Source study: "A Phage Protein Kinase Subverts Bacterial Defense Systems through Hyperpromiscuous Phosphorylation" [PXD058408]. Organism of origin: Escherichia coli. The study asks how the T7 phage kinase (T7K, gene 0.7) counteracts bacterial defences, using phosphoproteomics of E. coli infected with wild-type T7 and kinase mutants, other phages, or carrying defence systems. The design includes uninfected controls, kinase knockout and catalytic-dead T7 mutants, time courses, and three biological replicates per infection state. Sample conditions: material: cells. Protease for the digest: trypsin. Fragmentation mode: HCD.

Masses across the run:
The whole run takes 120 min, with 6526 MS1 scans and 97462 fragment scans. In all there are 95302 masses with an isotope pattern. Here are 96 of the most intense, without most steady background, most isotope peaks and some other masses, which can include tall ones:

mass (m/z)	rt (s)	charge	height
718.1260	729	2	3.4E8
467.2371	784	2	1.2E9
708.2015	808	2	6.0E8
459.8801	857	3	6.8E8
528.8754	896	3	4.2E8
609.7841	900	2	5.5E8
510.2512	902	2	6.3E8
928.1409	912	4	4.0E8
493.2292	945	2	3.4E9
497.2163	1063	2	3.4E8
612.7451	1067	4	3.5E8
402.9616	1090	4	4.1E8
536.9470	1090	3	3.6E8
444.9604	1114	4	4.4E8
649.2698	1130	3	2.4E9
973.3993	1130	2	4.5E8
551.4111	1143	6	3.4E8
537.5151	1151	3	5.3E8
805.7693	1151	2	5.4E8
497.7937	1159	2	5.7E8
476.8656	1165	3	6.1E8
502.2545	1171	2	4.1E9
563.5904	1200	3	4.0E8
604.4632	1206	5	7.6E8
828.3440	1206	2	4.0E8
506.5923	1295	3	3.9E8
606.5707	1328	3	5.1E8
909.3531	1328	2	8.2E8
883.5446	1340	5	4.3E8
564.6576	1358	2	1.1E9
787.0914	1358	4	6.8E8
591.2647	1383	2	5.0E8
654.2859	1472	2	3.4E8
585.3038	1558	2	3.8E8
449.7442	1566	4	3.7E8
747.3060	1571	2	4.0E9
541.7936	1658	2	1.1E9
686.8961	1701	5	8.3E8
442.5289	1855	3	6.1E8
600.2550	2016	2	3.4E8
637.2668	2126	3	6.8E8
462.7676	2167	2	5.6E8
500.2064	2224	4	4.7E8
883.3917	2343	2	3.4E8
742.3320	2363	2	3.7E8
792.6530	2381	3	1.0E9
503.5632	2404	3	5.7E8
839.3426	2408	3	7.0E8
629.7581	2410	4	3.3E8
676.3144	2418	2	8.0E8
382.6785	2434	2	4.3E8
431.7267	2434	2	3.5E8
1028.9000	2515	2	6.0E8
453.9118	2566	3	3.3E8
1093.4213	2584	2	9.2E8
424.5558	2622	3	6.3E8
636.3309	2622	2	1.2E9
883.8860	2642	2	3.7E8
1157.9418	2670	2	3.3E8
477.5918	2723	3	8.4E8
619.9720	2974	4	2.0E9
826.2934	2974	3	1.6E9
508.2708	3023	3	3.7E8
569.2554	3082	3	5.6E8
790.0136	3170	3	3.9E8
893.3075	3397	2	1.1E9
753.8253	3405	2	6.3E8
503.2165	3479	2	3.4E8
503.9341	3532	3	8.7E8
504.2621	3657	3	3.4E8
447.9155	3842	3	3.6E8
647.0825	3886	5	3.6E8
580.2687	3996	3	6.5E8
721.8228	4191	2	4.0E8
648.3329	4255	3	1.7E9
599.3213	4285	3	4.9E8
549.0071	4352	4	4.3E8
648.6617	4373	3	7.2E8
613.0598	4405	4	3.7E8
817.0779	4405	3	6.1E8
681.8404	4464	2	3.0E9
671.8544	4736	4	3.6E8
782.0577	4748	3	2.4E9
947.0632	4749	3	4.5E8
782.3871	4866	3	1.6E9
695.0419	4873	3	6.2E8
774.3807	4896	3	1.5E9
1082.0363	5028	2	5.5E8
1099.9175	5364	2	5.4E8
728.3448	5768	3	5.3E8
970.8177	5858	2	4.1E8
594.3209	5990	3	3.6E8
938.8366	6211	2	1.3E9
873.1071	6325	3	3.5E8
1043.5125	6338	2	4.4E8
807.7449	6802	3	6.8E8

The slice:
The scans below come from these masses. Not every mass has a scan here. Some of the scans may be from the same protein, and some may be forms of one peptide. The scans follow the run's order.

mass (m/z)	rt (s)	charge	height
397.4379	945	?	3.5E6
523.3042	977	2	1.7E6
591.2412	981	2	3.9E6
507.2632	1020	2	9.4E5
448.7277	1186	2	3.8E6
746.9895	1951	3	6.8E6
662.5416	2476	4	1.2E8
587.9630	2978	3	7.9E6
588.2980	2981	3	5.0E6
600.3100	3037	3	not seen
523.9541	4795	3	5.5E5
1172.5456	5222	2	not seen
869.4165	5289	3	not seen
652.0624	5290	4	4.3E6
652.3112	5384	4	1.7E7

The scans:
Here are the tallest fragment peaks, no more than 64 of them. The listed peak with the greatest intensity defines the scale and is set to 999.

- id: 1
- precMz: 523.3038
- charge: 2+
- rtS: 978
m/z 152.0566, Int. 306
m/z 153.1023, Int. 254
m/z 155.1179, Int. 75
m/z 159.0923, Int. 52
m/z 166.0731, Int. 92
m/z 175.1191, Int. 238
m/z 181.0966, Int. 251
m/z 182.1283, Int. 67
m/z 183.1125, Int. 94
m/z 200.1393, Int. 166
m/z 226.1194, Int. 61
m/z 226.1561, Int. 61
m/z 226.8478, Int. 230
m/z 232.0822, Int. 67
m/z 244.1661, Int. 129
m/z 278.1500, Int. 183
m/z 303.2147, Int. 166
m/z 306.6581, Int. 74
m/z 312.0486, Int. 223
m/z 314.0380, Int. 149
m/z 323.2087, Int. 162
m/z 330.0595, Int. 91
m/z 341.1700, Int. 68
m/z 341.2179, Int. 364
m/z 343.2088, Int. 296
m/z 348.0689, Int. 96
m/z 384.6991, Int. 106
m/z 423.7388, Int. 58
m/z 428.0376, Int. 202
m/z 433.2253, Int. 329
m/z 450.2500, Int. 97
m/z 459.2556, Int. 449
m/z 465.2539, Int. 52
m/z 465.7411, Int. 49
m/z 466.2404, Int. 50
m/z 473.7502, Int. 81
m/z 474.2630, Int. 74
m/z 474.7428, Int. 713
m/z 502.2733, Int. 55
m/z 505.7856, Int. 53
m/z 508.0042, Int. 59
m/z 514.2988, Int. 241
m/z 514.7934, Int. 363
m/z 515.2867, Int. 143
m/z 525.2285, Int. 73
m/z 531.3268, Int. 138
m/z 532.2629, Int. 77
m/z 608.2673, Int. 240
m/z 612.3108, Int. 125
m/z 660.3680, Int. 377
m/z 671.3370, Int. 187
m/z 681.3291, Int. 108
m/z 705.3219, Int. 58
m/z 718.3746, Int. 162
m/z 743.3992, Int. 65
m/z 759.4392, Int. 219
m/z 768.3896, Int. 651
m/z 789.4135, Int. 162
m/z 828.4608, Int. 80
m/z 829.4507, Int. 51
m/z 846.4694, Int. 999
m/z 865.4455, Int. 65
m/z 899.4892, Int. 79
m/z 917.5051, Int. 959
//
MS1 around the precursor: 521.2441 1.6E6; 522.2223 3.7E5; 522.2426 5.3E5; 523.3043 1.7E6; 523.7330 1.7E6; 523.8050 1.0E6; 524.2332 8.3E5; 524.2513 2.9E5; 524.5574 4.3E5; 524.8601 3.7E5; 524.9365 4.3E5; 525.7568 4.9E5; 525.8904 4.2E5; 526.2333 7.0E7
Candidate: KASVEIDRK
Probability correct: 0.99
Protein: Large ribosomal subunit protein bL20 (rplT, P0A7L5)
Labelled peaks: [(846.4694, "y7"), (917.5051, "y8"), (459.2556, "y8++"), (660.3680, "y5"), (514.7934, "precursor-NH3++"), (514.2988, "precursor-H2O++"), (759.4392, "y6"), (200.1393, "b2"), (303.2147, "y2"), (515.2867, "b5"), (531.3268, "y4"), (450.2500, "b8++"), (183.1125, "b2-NH3"), (828.4608, "y7-H2O"), (899.4892, "b8"), (182.1283, "b2-H2O"), (743.3992, "b7"), (423.7388, "y7++"), (829.4507, "y7-NH3")]

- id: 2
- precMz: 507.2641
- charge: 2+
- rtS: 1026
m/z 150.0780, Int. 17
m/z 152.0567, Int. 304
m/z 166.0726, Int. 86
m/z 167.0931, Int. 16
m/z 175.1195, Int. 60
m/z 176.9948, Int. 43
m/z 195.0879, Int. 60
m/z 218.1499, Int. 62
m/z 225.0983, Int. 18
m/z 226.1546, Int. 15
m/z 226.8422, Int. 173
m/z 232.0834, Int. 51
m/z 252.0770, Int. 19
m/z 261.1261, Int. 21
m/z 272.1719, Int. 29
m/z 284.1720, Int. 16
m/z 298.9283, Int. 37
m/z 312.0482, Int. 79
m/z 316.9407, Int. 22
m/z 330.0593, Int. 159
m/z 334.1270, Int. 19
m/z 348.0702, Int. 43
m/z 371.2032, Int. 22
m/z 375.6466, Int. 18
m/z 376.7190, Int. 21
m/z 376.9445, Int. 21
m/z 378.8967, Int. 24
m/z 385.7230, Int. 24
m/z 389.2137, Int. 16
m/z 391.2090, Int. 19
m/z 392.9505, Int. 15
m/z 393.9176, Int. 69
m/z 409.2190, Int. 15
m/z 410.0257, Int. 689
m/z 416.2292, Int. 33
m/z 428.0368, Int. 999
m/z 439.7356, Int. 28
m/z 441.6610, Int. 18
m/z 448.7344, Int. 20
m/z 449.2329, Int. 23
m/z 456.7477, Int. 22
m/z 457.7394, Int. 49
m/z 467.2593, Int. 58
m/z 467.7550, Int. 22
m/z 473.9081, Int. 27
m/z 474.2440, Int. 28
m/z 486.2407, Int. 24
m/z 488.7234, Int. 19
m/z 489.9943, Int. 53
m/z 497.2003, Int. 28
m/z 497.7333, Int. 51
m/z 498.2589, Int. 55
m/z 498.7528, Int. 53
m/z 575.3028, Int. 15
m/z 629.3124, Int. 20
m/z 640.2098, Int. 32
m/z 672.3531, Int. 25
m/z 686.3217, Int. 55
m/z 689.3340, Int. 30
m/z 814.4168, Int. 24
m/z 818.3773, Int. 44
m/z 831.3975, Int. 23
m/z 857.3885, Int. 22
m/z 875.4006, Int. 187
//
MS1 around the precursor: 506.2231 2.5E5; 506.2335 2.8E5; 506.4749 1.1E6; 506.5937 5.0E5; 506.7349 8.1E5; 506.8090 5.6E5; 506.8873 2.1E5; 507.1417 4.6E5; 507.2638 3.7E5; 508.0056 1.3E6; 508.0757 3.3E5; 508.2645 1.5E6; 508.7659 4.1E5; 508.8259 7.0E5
Candidate: QAKGYYGAR
Probability correct: 0.90
Protein: Large ribosomal subunit protein bL20 (rplT, P0A7L5)
Labelled peaks: [(175.1195, "y1"), (686.3217, "y6"), (498.2589, "precursor-H2O++"), (498.7528, "precursor-NH3++"), (814.4168, "y7"), (629.3124, "y5")]

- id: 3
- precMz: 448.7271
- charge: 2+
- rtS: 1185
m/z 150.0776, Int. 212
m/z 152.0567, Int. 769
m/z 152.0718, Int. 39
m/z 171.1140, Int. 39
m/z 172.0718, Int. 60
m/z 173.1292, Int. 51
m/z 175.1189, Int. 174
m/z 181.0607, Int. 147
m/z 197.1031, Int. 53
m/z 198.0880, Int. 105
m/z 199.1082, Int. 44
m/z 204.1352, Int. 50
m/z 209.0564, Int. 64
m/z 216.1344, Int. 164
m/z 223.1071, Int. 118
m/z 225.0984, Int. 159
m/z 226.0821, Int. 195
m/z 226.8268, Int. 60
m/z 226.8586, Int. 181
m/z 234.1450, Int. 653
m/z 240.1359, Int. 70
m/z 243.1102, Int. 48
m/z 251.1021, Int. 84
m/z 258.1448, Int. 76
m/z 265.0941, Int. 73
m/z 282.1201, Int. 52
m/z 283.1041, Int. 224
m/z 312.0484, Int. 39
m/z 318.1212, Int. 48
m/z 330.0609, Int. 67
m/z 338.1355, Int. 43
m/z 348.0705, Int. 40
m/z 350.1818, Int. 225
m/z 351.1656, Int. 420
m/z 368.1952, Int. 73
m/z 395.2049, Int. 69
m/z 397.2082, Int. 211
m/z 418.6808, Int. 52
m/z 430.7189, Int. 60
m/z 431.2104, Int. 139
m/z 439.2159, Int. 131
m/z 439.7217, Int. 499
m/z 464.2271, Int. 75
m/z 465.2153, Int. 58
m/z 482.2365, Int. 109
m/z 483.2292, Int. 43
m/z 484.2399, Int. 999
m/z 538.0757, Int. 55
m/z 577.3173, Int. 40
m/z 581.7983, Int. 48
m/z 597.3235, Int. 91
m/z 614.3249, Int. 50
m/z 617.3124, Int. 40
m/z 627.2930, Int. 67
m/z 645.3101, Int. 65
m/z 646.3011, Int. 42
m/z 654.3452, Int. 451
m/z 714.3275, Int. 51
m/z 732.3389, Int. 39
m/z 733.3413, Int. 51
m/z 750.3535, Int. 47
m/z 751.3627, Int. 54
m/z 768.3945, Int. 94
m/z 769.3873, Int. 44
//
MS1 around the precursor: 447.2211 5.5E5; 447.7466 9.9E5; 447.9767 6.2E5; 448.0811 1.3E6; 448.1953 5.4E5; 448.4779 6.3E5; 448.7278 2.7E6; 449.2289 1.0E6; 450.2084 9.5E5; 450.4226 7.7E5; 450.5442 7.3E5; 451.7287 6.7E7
Candidate: QNGISYSK
Probability correct: 0.99
Protein: Large ribosomal subunit protein bL20 (rplT, P0A7L5)
Labelled peaks: [(484.2399, "y4"), (234.1450, "y2"), (439.7217, "precursor-H2O++"), (654.3452, "y6"), (283.1041, "b3-NH3"), (397.2082, "y3"), (226.0821, "b2-NH3"), (216.1344, "y2-H2O"), (225.0984, "b2-H2O"), (223.1071, "int(SY-CO)"), (482.2365, "b5-H2O"), (768.3945, "y7"), (597.3235, "y5"), (251.1021, "int(SY)"), (258.1448, "int(GIS)"), (240.1359, "int(GIS-H2O)"), (395.2049, "b4-H2O"), (172.0718, "int(NG)"), (751.3627, "y7-NH3"), (282.1201, "b3-H2O"), (243.1102, "b2"), (338.1355, "int(SYS)"), (171.1140, "int(GI)")]

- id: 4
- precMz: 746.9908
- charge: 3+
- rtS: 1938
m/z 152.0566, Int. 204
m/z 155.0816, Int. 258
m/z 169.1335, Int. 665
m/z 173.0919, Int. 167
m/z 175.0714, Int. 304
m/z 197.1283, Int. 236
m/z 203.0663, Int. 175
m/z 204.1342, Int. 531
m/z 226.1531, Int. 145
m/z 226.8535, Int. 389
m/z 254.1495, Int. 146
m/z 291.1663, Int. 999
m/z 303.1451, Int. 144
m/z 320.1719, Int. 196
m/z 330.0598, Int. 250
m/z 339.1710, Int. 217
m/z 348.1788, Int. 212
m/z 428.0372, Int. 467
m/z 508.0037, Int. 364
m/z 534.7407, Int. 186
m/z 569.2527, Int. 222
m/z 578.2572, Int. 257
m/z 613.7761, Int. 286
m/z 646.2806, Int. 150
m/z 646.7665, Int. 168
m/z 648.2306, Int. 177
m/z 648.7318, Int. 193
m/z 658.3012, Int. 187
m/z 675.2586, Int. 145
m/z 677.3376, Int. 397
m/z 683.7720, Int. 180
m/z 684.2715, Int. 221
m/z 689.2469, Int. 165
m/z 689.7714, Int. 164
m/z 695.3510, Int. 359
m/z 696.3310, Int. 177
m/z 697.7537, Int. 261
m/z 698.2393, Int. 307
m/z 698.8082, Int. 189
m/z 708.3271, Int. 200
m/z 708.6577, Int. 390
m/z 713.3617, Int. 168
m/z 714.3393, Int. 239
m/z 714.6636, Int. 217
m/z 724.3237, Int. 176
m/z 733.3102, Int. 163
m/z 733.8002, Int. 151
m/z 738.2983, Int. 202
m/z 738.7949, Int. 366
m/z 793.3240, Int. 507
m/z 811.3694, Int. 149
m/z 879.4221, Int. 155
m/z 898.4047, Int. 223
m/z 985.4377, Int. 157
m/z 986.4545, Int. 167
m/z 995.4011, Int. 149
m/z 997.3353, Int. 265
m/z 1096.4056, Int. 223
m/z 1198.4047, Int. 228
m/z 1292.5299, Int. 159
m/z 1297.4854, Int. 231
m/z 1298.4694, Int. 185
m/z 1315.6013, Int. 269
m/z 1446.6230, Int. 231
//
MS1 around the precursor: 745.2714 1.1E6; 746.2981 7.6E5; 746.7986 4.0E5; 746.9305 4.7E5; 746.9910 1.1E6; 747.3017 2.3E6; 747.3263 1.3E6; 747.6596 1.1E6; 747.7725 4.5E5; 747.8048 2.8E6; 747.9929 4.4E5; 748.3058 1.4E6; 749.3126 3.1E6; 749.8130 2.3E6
Candidate: no peptide assigned

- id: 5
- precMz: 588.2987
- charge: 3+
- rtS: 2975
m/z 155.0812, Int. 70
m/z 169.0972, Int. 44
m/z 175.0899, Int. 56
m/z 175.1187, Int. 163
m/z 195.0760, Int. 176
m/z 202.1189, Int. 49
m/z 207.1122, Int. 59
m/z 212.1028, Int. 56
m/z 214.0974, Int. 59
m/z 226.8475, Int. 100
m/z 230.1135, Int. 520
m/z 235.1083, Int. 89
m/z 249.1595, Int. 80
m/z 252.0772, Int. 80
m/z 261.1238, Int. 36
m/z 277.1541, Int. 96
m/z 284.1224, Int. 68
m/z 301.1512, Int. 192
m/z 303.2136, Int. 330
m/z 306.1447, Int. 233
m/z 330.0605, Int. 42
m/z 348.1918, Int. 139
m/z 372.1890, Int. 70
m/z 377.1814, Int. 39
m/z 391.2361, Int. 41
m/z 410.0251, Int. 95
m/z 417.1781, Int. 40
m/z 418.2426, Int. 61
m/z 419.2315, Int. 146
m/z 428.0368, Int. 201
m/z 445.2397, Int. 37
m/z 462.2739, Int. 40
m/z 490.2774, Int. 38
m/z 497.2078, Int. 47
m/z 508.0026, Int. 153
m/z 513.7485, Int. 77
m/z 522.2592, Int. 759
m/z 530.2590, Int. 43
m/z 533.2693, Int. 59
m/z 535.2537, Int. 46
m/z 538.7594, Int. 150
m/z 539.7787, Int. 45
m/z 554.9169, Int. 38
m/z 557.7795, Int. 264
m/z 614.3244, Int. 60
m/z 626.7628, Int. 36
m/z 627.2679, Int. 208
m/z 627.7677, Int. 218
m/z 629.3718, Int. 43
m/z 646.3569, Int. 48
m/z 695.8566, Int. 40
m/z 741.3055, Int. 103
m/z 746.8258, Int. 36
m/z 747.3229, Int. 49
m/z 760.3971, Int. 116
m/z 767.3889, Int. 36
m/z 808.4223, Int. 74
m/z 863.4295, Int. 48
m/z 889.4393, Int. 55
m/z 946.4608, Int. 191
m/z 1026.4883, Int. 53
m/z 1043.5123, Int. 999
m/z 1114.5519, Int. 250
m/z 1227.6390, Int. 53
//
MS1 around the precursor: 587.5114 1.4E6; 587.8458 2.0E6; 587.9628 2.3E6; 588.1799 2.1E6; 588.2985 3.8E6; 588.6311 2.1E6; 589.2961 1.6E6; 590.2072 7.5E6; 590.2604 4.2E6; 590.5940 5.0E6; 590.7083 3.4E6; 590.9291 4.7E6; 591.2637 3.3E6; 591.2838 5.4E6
Candidate: TQAAYLAPGENLDDKR picked at isotope +1
Probability correct: 0.99
Labelled peaks: [(1043.5123, "y9"), (522.2592, "y9++"), (230.1135, "b2"), (303.2136, "y2"), (557.7795, "y10++"), (1114.5519, "y10"), (306.1447, "int(AAY)"), (301.1512, "b3"), (946.4608, "y8"), (175.1187, "y1"), (419.2315, "int(AAYL)"), (348.1918, "int(AYL)"), (760.3971, "y6"), (277.1541, "int(YL)"), (235.1083, "int(AY)"), (249.1595, "int(YL-CO)"), (513.7485, "y9-NH3++"), (155.0812, "int(PG)"), (372.1890, "b4"), (284.1224, "b3-NH3"), (418.2426, "y3"), (614.3244, "y11++"), (533.2693, "y4"), (207.1122, "int(AY-CO)"), (212.1028, "b2-H2O"), (889.4393, "y7"), (1026.4883, "y9-NH3"), (1227.6390, "y11"), (202.1189, "a2"), (646.3569, "y5"), (535.2537, "b5"), (169.0972, "int(AP)"), (695.8566, "y12++")]

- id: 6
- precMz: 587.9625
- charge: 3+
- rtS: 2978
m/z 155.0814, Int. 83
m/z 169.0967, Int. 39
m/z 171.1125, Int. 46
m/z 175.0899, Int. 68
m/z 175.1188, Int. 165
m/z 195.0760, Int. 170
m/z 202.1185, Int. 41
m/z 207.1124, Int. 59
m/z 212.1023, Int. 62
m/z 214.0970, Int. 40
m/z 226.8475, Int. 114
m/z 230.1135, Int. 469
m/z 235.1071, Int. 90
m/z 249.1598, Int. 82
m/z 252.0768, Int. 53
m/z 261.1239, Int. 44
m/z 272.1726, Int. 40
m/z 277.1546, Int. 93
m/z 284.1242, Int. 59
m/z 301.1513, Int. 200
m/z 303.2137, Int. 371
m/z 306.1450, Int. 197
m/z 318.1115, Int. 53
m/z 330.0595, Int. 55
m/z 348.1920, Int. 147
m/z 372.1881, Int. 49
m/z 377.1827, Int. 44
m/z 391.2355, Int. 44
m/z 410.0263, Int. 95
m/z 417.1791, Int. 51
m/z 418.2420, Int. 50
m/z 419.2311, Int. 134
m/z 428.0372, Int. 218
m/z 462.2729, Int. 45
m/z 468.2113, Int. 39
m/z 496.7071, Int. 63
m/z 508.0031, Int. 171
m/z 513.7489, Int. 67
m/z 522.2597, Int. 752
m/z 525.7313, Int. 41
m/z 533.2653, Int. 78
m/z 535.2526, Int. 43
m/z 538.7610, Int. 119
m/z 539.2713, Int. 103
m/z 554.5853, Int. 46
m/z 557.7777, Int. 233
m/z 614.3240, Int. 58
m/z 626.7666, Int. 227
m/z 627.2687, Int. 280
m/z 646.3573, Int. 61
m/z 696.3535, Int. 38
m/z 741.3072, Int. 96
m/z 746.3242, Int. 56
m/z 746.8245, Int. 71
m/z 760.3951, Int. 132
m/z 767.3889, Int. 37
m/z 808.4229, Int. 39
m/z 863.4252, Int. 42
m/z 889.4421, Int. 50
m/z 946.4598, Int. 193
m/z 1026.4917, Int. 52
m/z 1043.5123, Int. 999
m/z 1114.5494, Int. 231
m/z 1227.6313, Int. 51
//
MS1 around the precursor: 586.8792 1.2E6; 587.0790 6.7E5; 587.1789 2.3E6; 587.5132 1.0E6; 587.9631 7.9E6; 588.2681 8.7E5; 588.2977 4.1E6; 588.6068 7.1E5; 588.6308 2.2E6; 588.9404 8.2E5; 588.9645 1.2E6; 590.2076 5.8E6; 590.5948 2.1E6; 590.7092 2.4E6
Candidate: TQAAYLAPGENLDDKR
Probability correct: 0.99
Labelled peaks: [(1043.5123, "y9"), (522.2597, "y9++"), (230.1135, "b2"), (303.2137, "y2"), (557.7777, "y10++"), (1114.5494, "y10"), (301.1513, "b3"), (306.1450, "int(AAY)"), (946.4598, "y8"), (175.1188, "y1"), (348.1920, "int(AYL)"), (419.2311, "int(AAYL)"), (760.3951, "y6"), (277.1546, "int(YL)"), (235.1071, "int(AY)"), (155.0814, "int(PG)"), (249.1598, "int(YL-CO)"), (533.2653, "y4"), (513.7489, "y9-NH3++"), (212.1023, "b2-H2O"), (646.3573, "y5"), (284.1242, "b3-NH3"), (207.1124, "int(AY-CO)"), (614.3240, "y11++"), (1026.4917, "y9-NH3"), (1227.6313, "y11"), (889.4421, "y7"), (418.2420, "y3"), (372.1881, "b4"), (535.2526, "b5"), (202.1185, "a2"), (169.0967, "int(AP)")]

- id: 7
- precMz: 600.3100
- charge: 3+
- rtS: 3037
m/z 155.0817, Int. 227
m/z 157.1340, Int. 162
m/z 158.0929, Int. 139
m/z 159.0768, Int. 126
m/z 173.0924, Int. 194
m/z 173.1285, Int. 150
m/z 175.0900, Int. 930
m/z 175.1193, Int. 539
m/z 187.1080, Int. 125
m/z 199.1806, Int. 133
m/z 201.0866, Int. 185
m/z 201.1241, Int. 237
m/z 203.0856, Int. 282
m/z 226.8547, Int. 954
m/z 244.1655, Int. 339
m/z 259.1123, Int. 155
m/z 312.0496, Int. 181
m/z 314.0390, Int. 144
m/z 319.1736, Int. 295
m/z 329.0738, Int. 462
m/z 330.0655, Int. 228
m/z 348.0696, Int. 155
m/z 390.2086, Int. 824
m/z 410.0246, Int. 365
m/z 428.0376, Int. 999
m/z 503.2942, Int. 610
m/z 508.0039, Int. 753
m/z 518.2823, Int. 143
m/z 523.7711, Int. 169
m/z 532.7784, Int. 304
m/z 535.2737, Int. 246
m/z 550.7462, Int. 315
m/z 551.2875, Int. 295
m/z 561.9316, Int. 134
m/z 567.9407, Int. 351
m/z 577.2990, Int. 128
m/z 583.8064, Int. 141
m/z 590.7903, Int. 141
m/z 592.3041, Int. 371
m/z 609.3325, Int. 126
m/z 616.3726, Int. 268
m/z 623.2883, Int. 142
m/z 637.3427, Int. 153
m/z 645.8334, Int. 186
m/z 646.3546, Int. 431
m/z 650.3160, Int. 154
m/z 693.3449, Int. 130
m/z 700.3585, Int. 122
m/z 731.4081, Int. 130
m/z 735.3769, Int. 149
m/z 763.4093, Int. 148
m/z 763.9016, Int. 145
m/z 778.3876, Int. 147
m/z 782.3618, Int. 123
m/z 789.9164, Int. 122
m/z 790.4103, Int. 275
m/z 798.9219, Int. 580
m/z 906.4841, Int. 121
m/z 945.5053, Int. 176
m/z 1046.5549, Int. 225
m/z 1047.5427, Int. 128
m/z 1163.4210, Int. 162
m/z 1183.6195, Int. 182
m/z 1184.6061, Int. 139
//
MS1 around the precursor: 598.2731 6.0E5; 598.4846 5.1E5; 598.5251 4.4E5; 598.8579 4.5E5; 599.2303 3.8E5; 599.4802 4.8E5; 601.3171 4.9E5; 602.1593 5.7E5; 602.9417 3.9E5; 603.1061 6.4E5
Candidate: AMAGSVVHTGEIGAGNVTK
Probability correct: 0.90
Protein: 2-hydroxy-3-oxopropionate reductase (garR, P0ABQ2)
Labelled peaks: [(175.0900, "a2"), (798.9219, "y17++"), (646.3546, "y7"), (592.3041, "y12++"), (203.0856, "b2"), (790.4103, "y17-NH3++"), (1046.5549, "y11"), (1183.6195, "y12"), (945.5053, "y10"), (523.7711, "y11++"), (763.4093, "y16++"), (789.9164, "y17-H2O++")]

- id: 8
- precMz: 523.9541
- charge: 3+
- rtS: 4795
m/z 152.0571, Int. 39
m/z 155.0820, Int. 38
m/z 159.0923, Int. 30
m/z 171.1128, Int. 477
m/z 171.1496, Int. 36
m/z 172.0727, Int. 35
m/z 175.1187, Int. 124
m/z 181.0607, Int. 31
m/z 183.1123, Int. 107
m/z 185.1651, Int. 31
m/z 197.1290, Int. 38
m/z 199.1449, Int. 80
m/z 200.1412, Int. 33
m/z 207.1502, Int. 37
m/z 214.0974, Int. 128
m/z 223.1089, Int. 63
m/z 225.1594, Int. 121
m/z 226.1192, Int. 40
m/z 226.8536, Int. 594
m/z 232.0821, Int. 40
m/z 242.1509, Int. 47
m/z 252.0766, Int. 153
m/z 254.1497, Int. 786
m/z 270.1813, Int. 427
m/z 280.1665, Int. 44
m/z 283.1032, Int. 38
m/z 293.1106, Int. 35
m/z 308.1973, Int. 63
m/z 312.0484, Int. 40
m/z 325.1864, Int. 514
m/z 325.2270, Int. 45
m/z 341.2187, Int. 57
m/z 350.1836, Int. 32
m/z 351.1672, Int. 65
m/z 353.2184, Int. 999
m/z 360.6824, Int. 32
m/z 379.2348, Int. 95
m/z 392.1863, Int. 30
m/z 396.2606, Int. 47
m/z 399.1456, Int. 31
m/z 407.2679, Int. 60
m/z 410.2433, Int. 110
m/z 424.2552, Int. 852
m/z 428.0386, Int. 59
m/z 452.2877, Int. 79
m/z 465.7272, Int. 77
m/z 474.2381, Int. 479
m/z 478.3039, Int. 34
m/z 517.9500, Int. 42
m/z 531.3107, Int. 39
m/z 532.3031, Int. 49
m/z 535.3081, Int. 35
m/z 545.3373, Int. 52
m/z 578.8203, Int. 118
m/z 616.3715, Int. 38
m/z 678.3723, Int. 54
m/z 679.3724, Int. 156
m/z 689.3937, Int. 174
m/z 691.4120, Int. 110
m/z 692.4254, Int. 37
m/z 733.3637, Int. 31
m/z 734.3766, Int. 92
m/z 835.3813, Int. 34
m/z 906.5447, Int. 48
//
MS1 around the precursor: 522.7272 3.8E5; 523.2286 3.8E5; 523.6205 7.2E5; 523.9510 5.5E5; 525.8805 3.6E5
Candidate: QNGISYSKFINGLK picked at isotope +1
Probability correct: 0.60
Competing matches: anything else 0.40
Protein: Large ribosomal subunit protein bL20 (rplT, P0A7L5), if the peptide is right
Labelled peaks: [(578.8203, "y10++"), (691.4120, "y6"), (906.5447, "y8"), (517.9500, "precursor-NH3+++"), (283.1032, "b3-NH3"), (535.3081, "y9++")]

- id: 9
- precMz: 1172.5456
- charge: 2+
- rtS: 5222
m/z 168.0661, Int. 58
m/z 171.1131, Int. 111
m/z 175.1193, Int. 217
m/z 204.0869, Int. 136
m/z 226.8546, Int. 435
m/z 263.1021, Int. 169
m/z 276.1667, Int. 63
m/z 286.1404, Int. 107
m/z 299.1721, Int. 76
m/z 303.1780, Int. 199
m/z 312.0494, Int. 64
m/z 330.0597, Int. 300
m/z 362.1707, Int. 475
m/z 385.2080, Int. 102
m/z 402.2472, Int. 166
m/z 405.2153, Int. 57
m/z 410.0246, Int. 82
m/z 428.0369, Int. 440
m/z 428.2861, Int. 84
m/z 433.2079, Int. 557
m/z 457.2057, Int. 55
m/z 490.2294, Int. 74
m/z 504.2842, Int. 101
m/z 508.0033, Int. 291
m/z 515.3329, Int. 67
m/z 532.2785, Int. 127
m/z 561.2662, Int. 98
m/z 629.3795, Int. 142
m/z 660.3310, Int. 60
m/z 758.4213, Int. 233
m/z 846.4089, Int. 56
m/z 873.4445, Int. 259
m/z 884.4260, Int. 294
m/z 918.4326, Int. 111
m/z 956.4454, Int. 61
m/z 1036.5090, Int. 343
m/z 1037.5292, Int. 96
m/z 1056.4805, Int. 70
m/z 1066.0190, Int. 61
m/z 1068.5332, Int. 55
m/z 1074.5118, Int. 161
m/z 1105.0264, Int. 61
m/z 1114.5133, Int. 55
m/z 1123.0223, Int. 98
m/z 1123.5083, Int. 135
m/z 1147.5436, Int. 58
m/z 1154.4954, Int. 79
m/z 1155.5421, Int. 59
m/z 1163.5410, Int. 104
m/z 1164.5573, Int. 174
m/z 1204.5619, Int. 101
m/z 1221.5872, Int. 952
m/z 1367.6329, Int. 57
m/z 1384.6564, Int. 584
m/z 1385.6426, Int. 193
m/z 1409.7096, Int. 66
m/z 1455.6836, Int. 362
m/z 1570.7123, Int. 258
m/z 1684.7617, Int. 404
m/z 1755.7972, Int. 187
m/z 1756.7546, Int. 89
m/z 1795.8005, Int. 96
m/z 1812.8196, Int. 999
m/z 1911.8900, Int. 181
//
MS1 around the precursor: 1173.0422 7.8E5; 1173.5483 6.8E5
Candidate: FDVAVGANDAYGQYDENLVQR
Probability correct: 0.99
Protein: FKBP-type peptidyl-prolyl cis-trans isomerase SlyD (slyD, P0A9L1)
Labelled peaks: [(1812.8196, "y16"), (1221.5872, "y10"), (1384.6564, "y11"), (433.2079, "b4"), (362.1707, "b3"), (1684.7617, "y14"), (1455.6836, "y12"), (1036.5090, "y8"), (873.4445, "y7"), (1570.7123, "y13"), (758.4213, "y6"), (175.1193, "y1"), (303.1780, "y2"), (1755.7972, "y15"), (1911.8900, "y17"), (1164.5573, "y9"), (263.1021, "b2"), (402.2472, "y3"), (629.3795, "y5"), (1123.5083, "b11"), (532.2785, "b5"), (171.1131, "int(VA)"), (286.1404, "int(DVA)"), (1163.5410, "precursor-H2O++"), (385.2080, "int(DVAV)"), (504.2842, "a5"), (1204.5619, "y10-NH3"), (1795.8005, "y16-NH3"), (299.1721, "int(AVGA)"), (515.3329, "y4"), (956.4454, "y17++"), (660.3310, "b7"), (1147.5436, "y9-NH3"), (1367.6329, "y11-NH3"), (405.2153, "a4")]

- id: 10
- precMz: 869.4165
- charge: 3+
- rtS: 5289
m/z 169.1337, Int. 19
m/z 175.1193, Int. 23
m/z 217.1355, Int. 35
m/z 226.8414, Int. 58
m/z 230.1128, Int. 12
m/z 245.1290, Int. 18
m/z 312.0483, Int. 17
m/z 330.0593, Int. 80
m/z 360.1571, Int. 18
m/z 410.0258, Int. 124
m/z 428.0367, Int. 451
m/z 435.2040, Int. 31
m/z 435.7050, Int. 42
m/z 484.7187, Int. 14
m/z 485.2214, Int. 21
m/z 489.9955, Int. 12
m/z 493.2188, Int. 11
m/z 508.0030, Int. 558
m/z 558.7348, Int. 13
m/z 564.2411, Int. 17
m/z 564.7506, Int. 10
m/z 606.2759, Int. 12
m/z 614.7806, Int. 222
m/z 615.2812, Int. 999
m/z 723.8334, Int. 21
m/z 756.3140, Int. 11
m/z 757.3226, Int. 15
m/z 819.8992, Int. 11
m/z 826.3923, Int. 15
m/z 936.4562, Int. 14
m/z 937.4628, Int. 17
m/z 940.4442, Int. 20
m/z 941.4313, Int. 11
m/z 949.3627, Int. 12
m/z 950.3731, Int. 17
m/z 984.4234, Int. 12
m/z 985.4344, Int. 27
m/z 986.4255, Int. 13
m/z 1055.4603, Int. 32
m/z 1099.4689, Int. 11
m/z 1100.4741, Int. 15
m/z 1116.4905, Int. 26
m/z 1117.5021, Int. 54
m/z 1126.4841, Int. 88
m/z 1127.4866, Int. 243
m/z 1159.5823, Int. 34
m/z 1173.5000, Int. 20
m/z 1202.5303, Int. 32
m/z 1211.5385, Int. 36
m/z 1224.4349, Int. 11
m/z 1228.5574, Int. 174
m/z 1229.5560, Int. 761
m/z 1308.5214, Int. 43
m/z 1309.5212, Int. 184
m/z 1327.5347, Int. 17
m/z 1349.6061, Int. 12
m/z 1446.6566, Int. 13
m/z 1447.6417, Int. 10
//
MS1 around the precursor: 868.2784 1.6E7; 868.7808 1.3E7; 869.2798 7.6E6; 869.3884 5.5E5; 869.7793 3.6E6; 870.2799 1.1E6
Candidate: KPLKPYEGDMPFFDNGDGTTTFK picked at isotope +1
Probability correct: 0.90
Labelled peaks: [(1159.5823, "b10"), (1055.4603, "y10"), (1202.5303, "y11"), (723.8334, "y13++"), (940.4442, "y9"), (826.3923, "y8"), (1446.6566, "y13"), (1349.6061, "y12")]

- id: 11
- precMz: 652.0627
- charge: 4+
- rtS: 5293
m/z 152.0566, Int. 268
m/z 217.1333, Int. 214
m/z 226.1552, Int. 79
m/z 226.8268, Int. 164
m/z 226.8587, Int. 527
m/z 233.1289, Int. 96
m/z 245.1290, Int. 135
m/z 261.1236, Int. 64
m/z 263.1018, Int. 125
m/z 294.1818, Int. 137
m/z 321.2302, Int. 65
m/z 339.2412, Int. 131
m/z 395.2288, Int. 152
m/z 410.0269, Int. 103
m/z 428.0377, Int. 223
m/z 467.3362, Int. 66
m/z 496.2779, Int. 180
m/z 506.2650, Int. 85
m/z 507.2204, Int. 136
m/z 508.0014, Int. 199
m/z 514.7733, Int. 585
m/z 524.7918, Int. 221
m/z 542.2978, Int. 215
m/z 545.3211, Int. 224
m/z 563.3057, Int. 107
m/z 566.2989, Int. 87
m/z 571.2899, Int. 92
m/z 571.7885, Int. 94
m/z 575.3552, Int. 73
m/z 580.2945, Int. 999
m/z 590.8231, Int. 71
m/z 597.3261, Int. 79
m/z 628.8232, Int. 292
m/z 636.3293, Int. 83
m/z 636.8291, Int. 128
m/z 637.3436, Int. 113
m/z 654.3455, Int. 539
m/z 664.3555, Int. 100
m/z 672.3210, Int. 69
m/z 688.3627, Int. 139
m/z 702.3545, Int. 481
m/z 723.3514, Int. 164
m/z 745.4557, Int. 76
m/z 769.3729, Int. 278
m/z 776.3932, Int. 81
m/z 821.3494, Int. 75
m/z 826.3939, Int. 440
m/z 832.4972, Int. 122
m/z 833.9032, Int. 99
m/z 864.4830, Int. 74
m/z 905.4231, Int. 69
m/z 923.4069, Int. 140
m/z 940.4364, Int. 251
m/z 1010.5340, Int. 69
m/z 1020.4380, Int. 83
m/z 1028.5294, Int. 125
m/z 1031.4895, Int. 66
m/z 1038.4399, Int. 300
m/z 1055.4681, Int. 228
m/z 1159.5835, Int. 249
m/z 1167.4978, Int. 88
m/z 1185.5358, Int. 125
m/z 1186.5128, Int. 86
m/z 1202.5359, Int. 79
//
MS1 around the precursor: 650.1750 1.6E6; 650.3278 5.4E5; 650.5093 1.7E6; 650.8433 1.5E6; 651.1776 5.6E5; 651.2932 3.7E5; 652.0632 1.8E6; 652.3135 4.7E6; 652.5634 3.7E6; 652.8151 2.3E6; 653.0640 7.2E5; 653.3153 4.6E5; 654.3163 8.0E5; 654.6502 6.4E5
Candidate: KPLKPYEGDMPFFDNGDGTTTFK
Probability correct: 0.99
Labelled peaks: [(580.2945, "b10++"), (514.7733, "b9++"), (654.3455, "y6"), (702.3545, "b12++"), (826.3939, "y8"), (1038.4399, "y10-NH3"), (628.8232, "b11++"), (769.3729, "y7"), (940.4364, "y9"), (1159.5835, "b10"), (1055.4681, "y10"), (217.1333, "int(PF-CO)"), (496.2779, "y4"), (395.2288, "y3"), (923.4069, "y9-NH3"), (294.1818, "y2"), (507.2204, "int(PFFD)"), (245.1290, "int(PF)"), (339.2412, "b3"), (263.1018, "int(FD)"), (233.1289, "int(PY-CO)"), (571.7885, "b10-NH3++"), (571.2899, "b10-H2O++"), (506.2650, "b9-NH3++"), (636.3293, "y6-H2O"), (226.1552, "b2"), (597.3261, "y5"), (1202.5359, "y11"), (1010.5340, "b9-H2O"), (467.3362, "b4"), (321.2302, "b3-H2O"), (261.1236, "int(PY)")]

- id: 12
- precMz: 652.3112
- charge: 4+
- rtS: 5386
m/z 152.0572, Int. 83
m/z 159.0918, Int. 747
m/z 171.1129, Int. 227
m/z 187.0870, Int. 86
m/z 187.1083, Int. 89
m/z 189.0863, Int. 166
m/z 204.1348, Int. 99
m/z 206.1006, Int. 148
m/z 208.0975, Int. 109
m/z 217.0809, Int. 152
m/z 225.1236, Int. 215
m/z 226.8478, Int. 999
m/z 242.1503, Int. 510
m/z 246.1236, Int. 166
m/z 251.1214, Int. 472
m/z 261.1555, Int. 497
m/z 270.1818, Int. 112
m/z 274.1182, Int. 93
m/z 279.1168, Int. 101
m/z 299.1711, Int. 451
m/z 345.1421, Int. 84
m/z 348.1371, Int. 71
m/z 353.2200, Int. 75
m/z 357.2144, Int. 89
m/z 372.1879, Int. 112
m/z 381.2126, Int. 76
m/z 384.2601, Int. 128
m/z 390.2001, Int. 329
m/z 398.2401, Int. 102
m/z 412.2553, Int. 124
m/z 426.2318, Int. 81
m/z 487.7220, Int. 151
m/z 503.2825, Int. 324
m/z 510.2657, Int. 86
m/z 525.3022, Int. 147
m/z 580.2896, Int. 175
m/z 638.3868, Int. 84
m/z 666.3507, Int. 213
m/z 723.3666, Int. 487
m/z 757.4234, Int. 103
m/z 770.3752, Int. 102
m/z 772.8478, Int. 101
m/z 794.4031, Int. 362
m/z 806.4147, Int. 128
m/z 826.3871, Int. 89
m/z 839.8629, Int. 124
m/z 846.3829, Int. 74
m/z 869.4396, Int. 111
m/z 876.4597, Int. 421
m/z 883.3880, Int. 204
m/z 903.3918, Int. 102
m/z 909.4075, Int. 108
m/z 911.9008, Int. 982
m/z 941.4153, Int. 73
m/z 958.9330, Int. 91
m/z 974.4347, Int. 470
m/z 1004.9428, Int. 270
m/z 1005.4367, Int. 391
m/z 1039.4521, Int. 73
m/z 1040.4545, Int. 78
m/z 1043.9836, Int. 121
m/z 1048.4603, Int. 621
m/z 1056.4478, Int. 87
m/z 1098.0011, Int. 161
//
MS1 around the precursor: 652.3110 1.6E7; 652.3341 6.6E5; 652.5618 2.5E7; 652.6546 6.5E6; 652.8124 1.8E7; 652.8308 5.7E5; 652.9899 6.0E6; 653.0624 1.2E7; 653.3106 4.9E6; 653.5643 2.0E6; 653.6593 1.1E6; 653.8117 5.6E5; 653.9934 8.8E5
Candidate: KPLKPYEGDMPFFDN(+0.98)GDGTTTFK
Probability correct: 0.30
Competing matches: anything else 0.70
Labelled peaks: [(299.1711, "y5++"), (1005.4367, "b18++"), (580.2896, "b10++"), (1098.0011, "b20-NH3++"), (826.3871, "y8"), (1056.4478, "y10"), (941.4153, "y9")]

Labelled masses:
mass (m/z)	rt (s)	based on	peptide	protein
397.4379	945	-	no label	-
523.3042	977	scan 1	KASVEIDRK	rplT
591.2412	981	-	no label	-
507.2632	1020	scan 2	QAKGYYGAR	rplT
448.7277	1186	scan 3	QNGISYSK	rplT
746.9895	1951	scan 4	no label	-
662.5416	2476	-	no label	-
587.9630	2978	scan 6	TQAAYLAPGENLDDKR	-
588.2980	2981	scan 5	TQAAYLAPGENLDDKR picked at isotope +1	-
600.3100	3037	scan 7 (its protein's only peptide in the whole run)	AMAGSVVHTGEIGAGNVTK	garR (rests on one peptide)
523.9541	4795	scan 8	QNGISYSKFINGLK picked at isotope +1 (uncertain)	rplT, if the peptide is right
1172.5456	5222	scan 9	FDVAVGANDAYGQYDENLVQR	slyD
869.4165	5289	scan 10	KPLKPYEGDMPFFDNGDGTTTFK picked at isotope +1	-
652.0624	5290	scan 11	KPLKPYEGDMPFFDNGDGTTTFK	-
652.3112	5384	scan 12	KPLKPYEGDMPFFDN(+0.98)GDGTTTFK (only a guess)	-

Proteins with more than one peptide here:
- Scans 1, 2 and 3: 3 peptides of Large ribosomal subunit protein bL20 (rplT, P0A7L5). These scans cover residues 20-28, 71-78 and 85-93 of its 118 residues. Scan 8 may belong here too.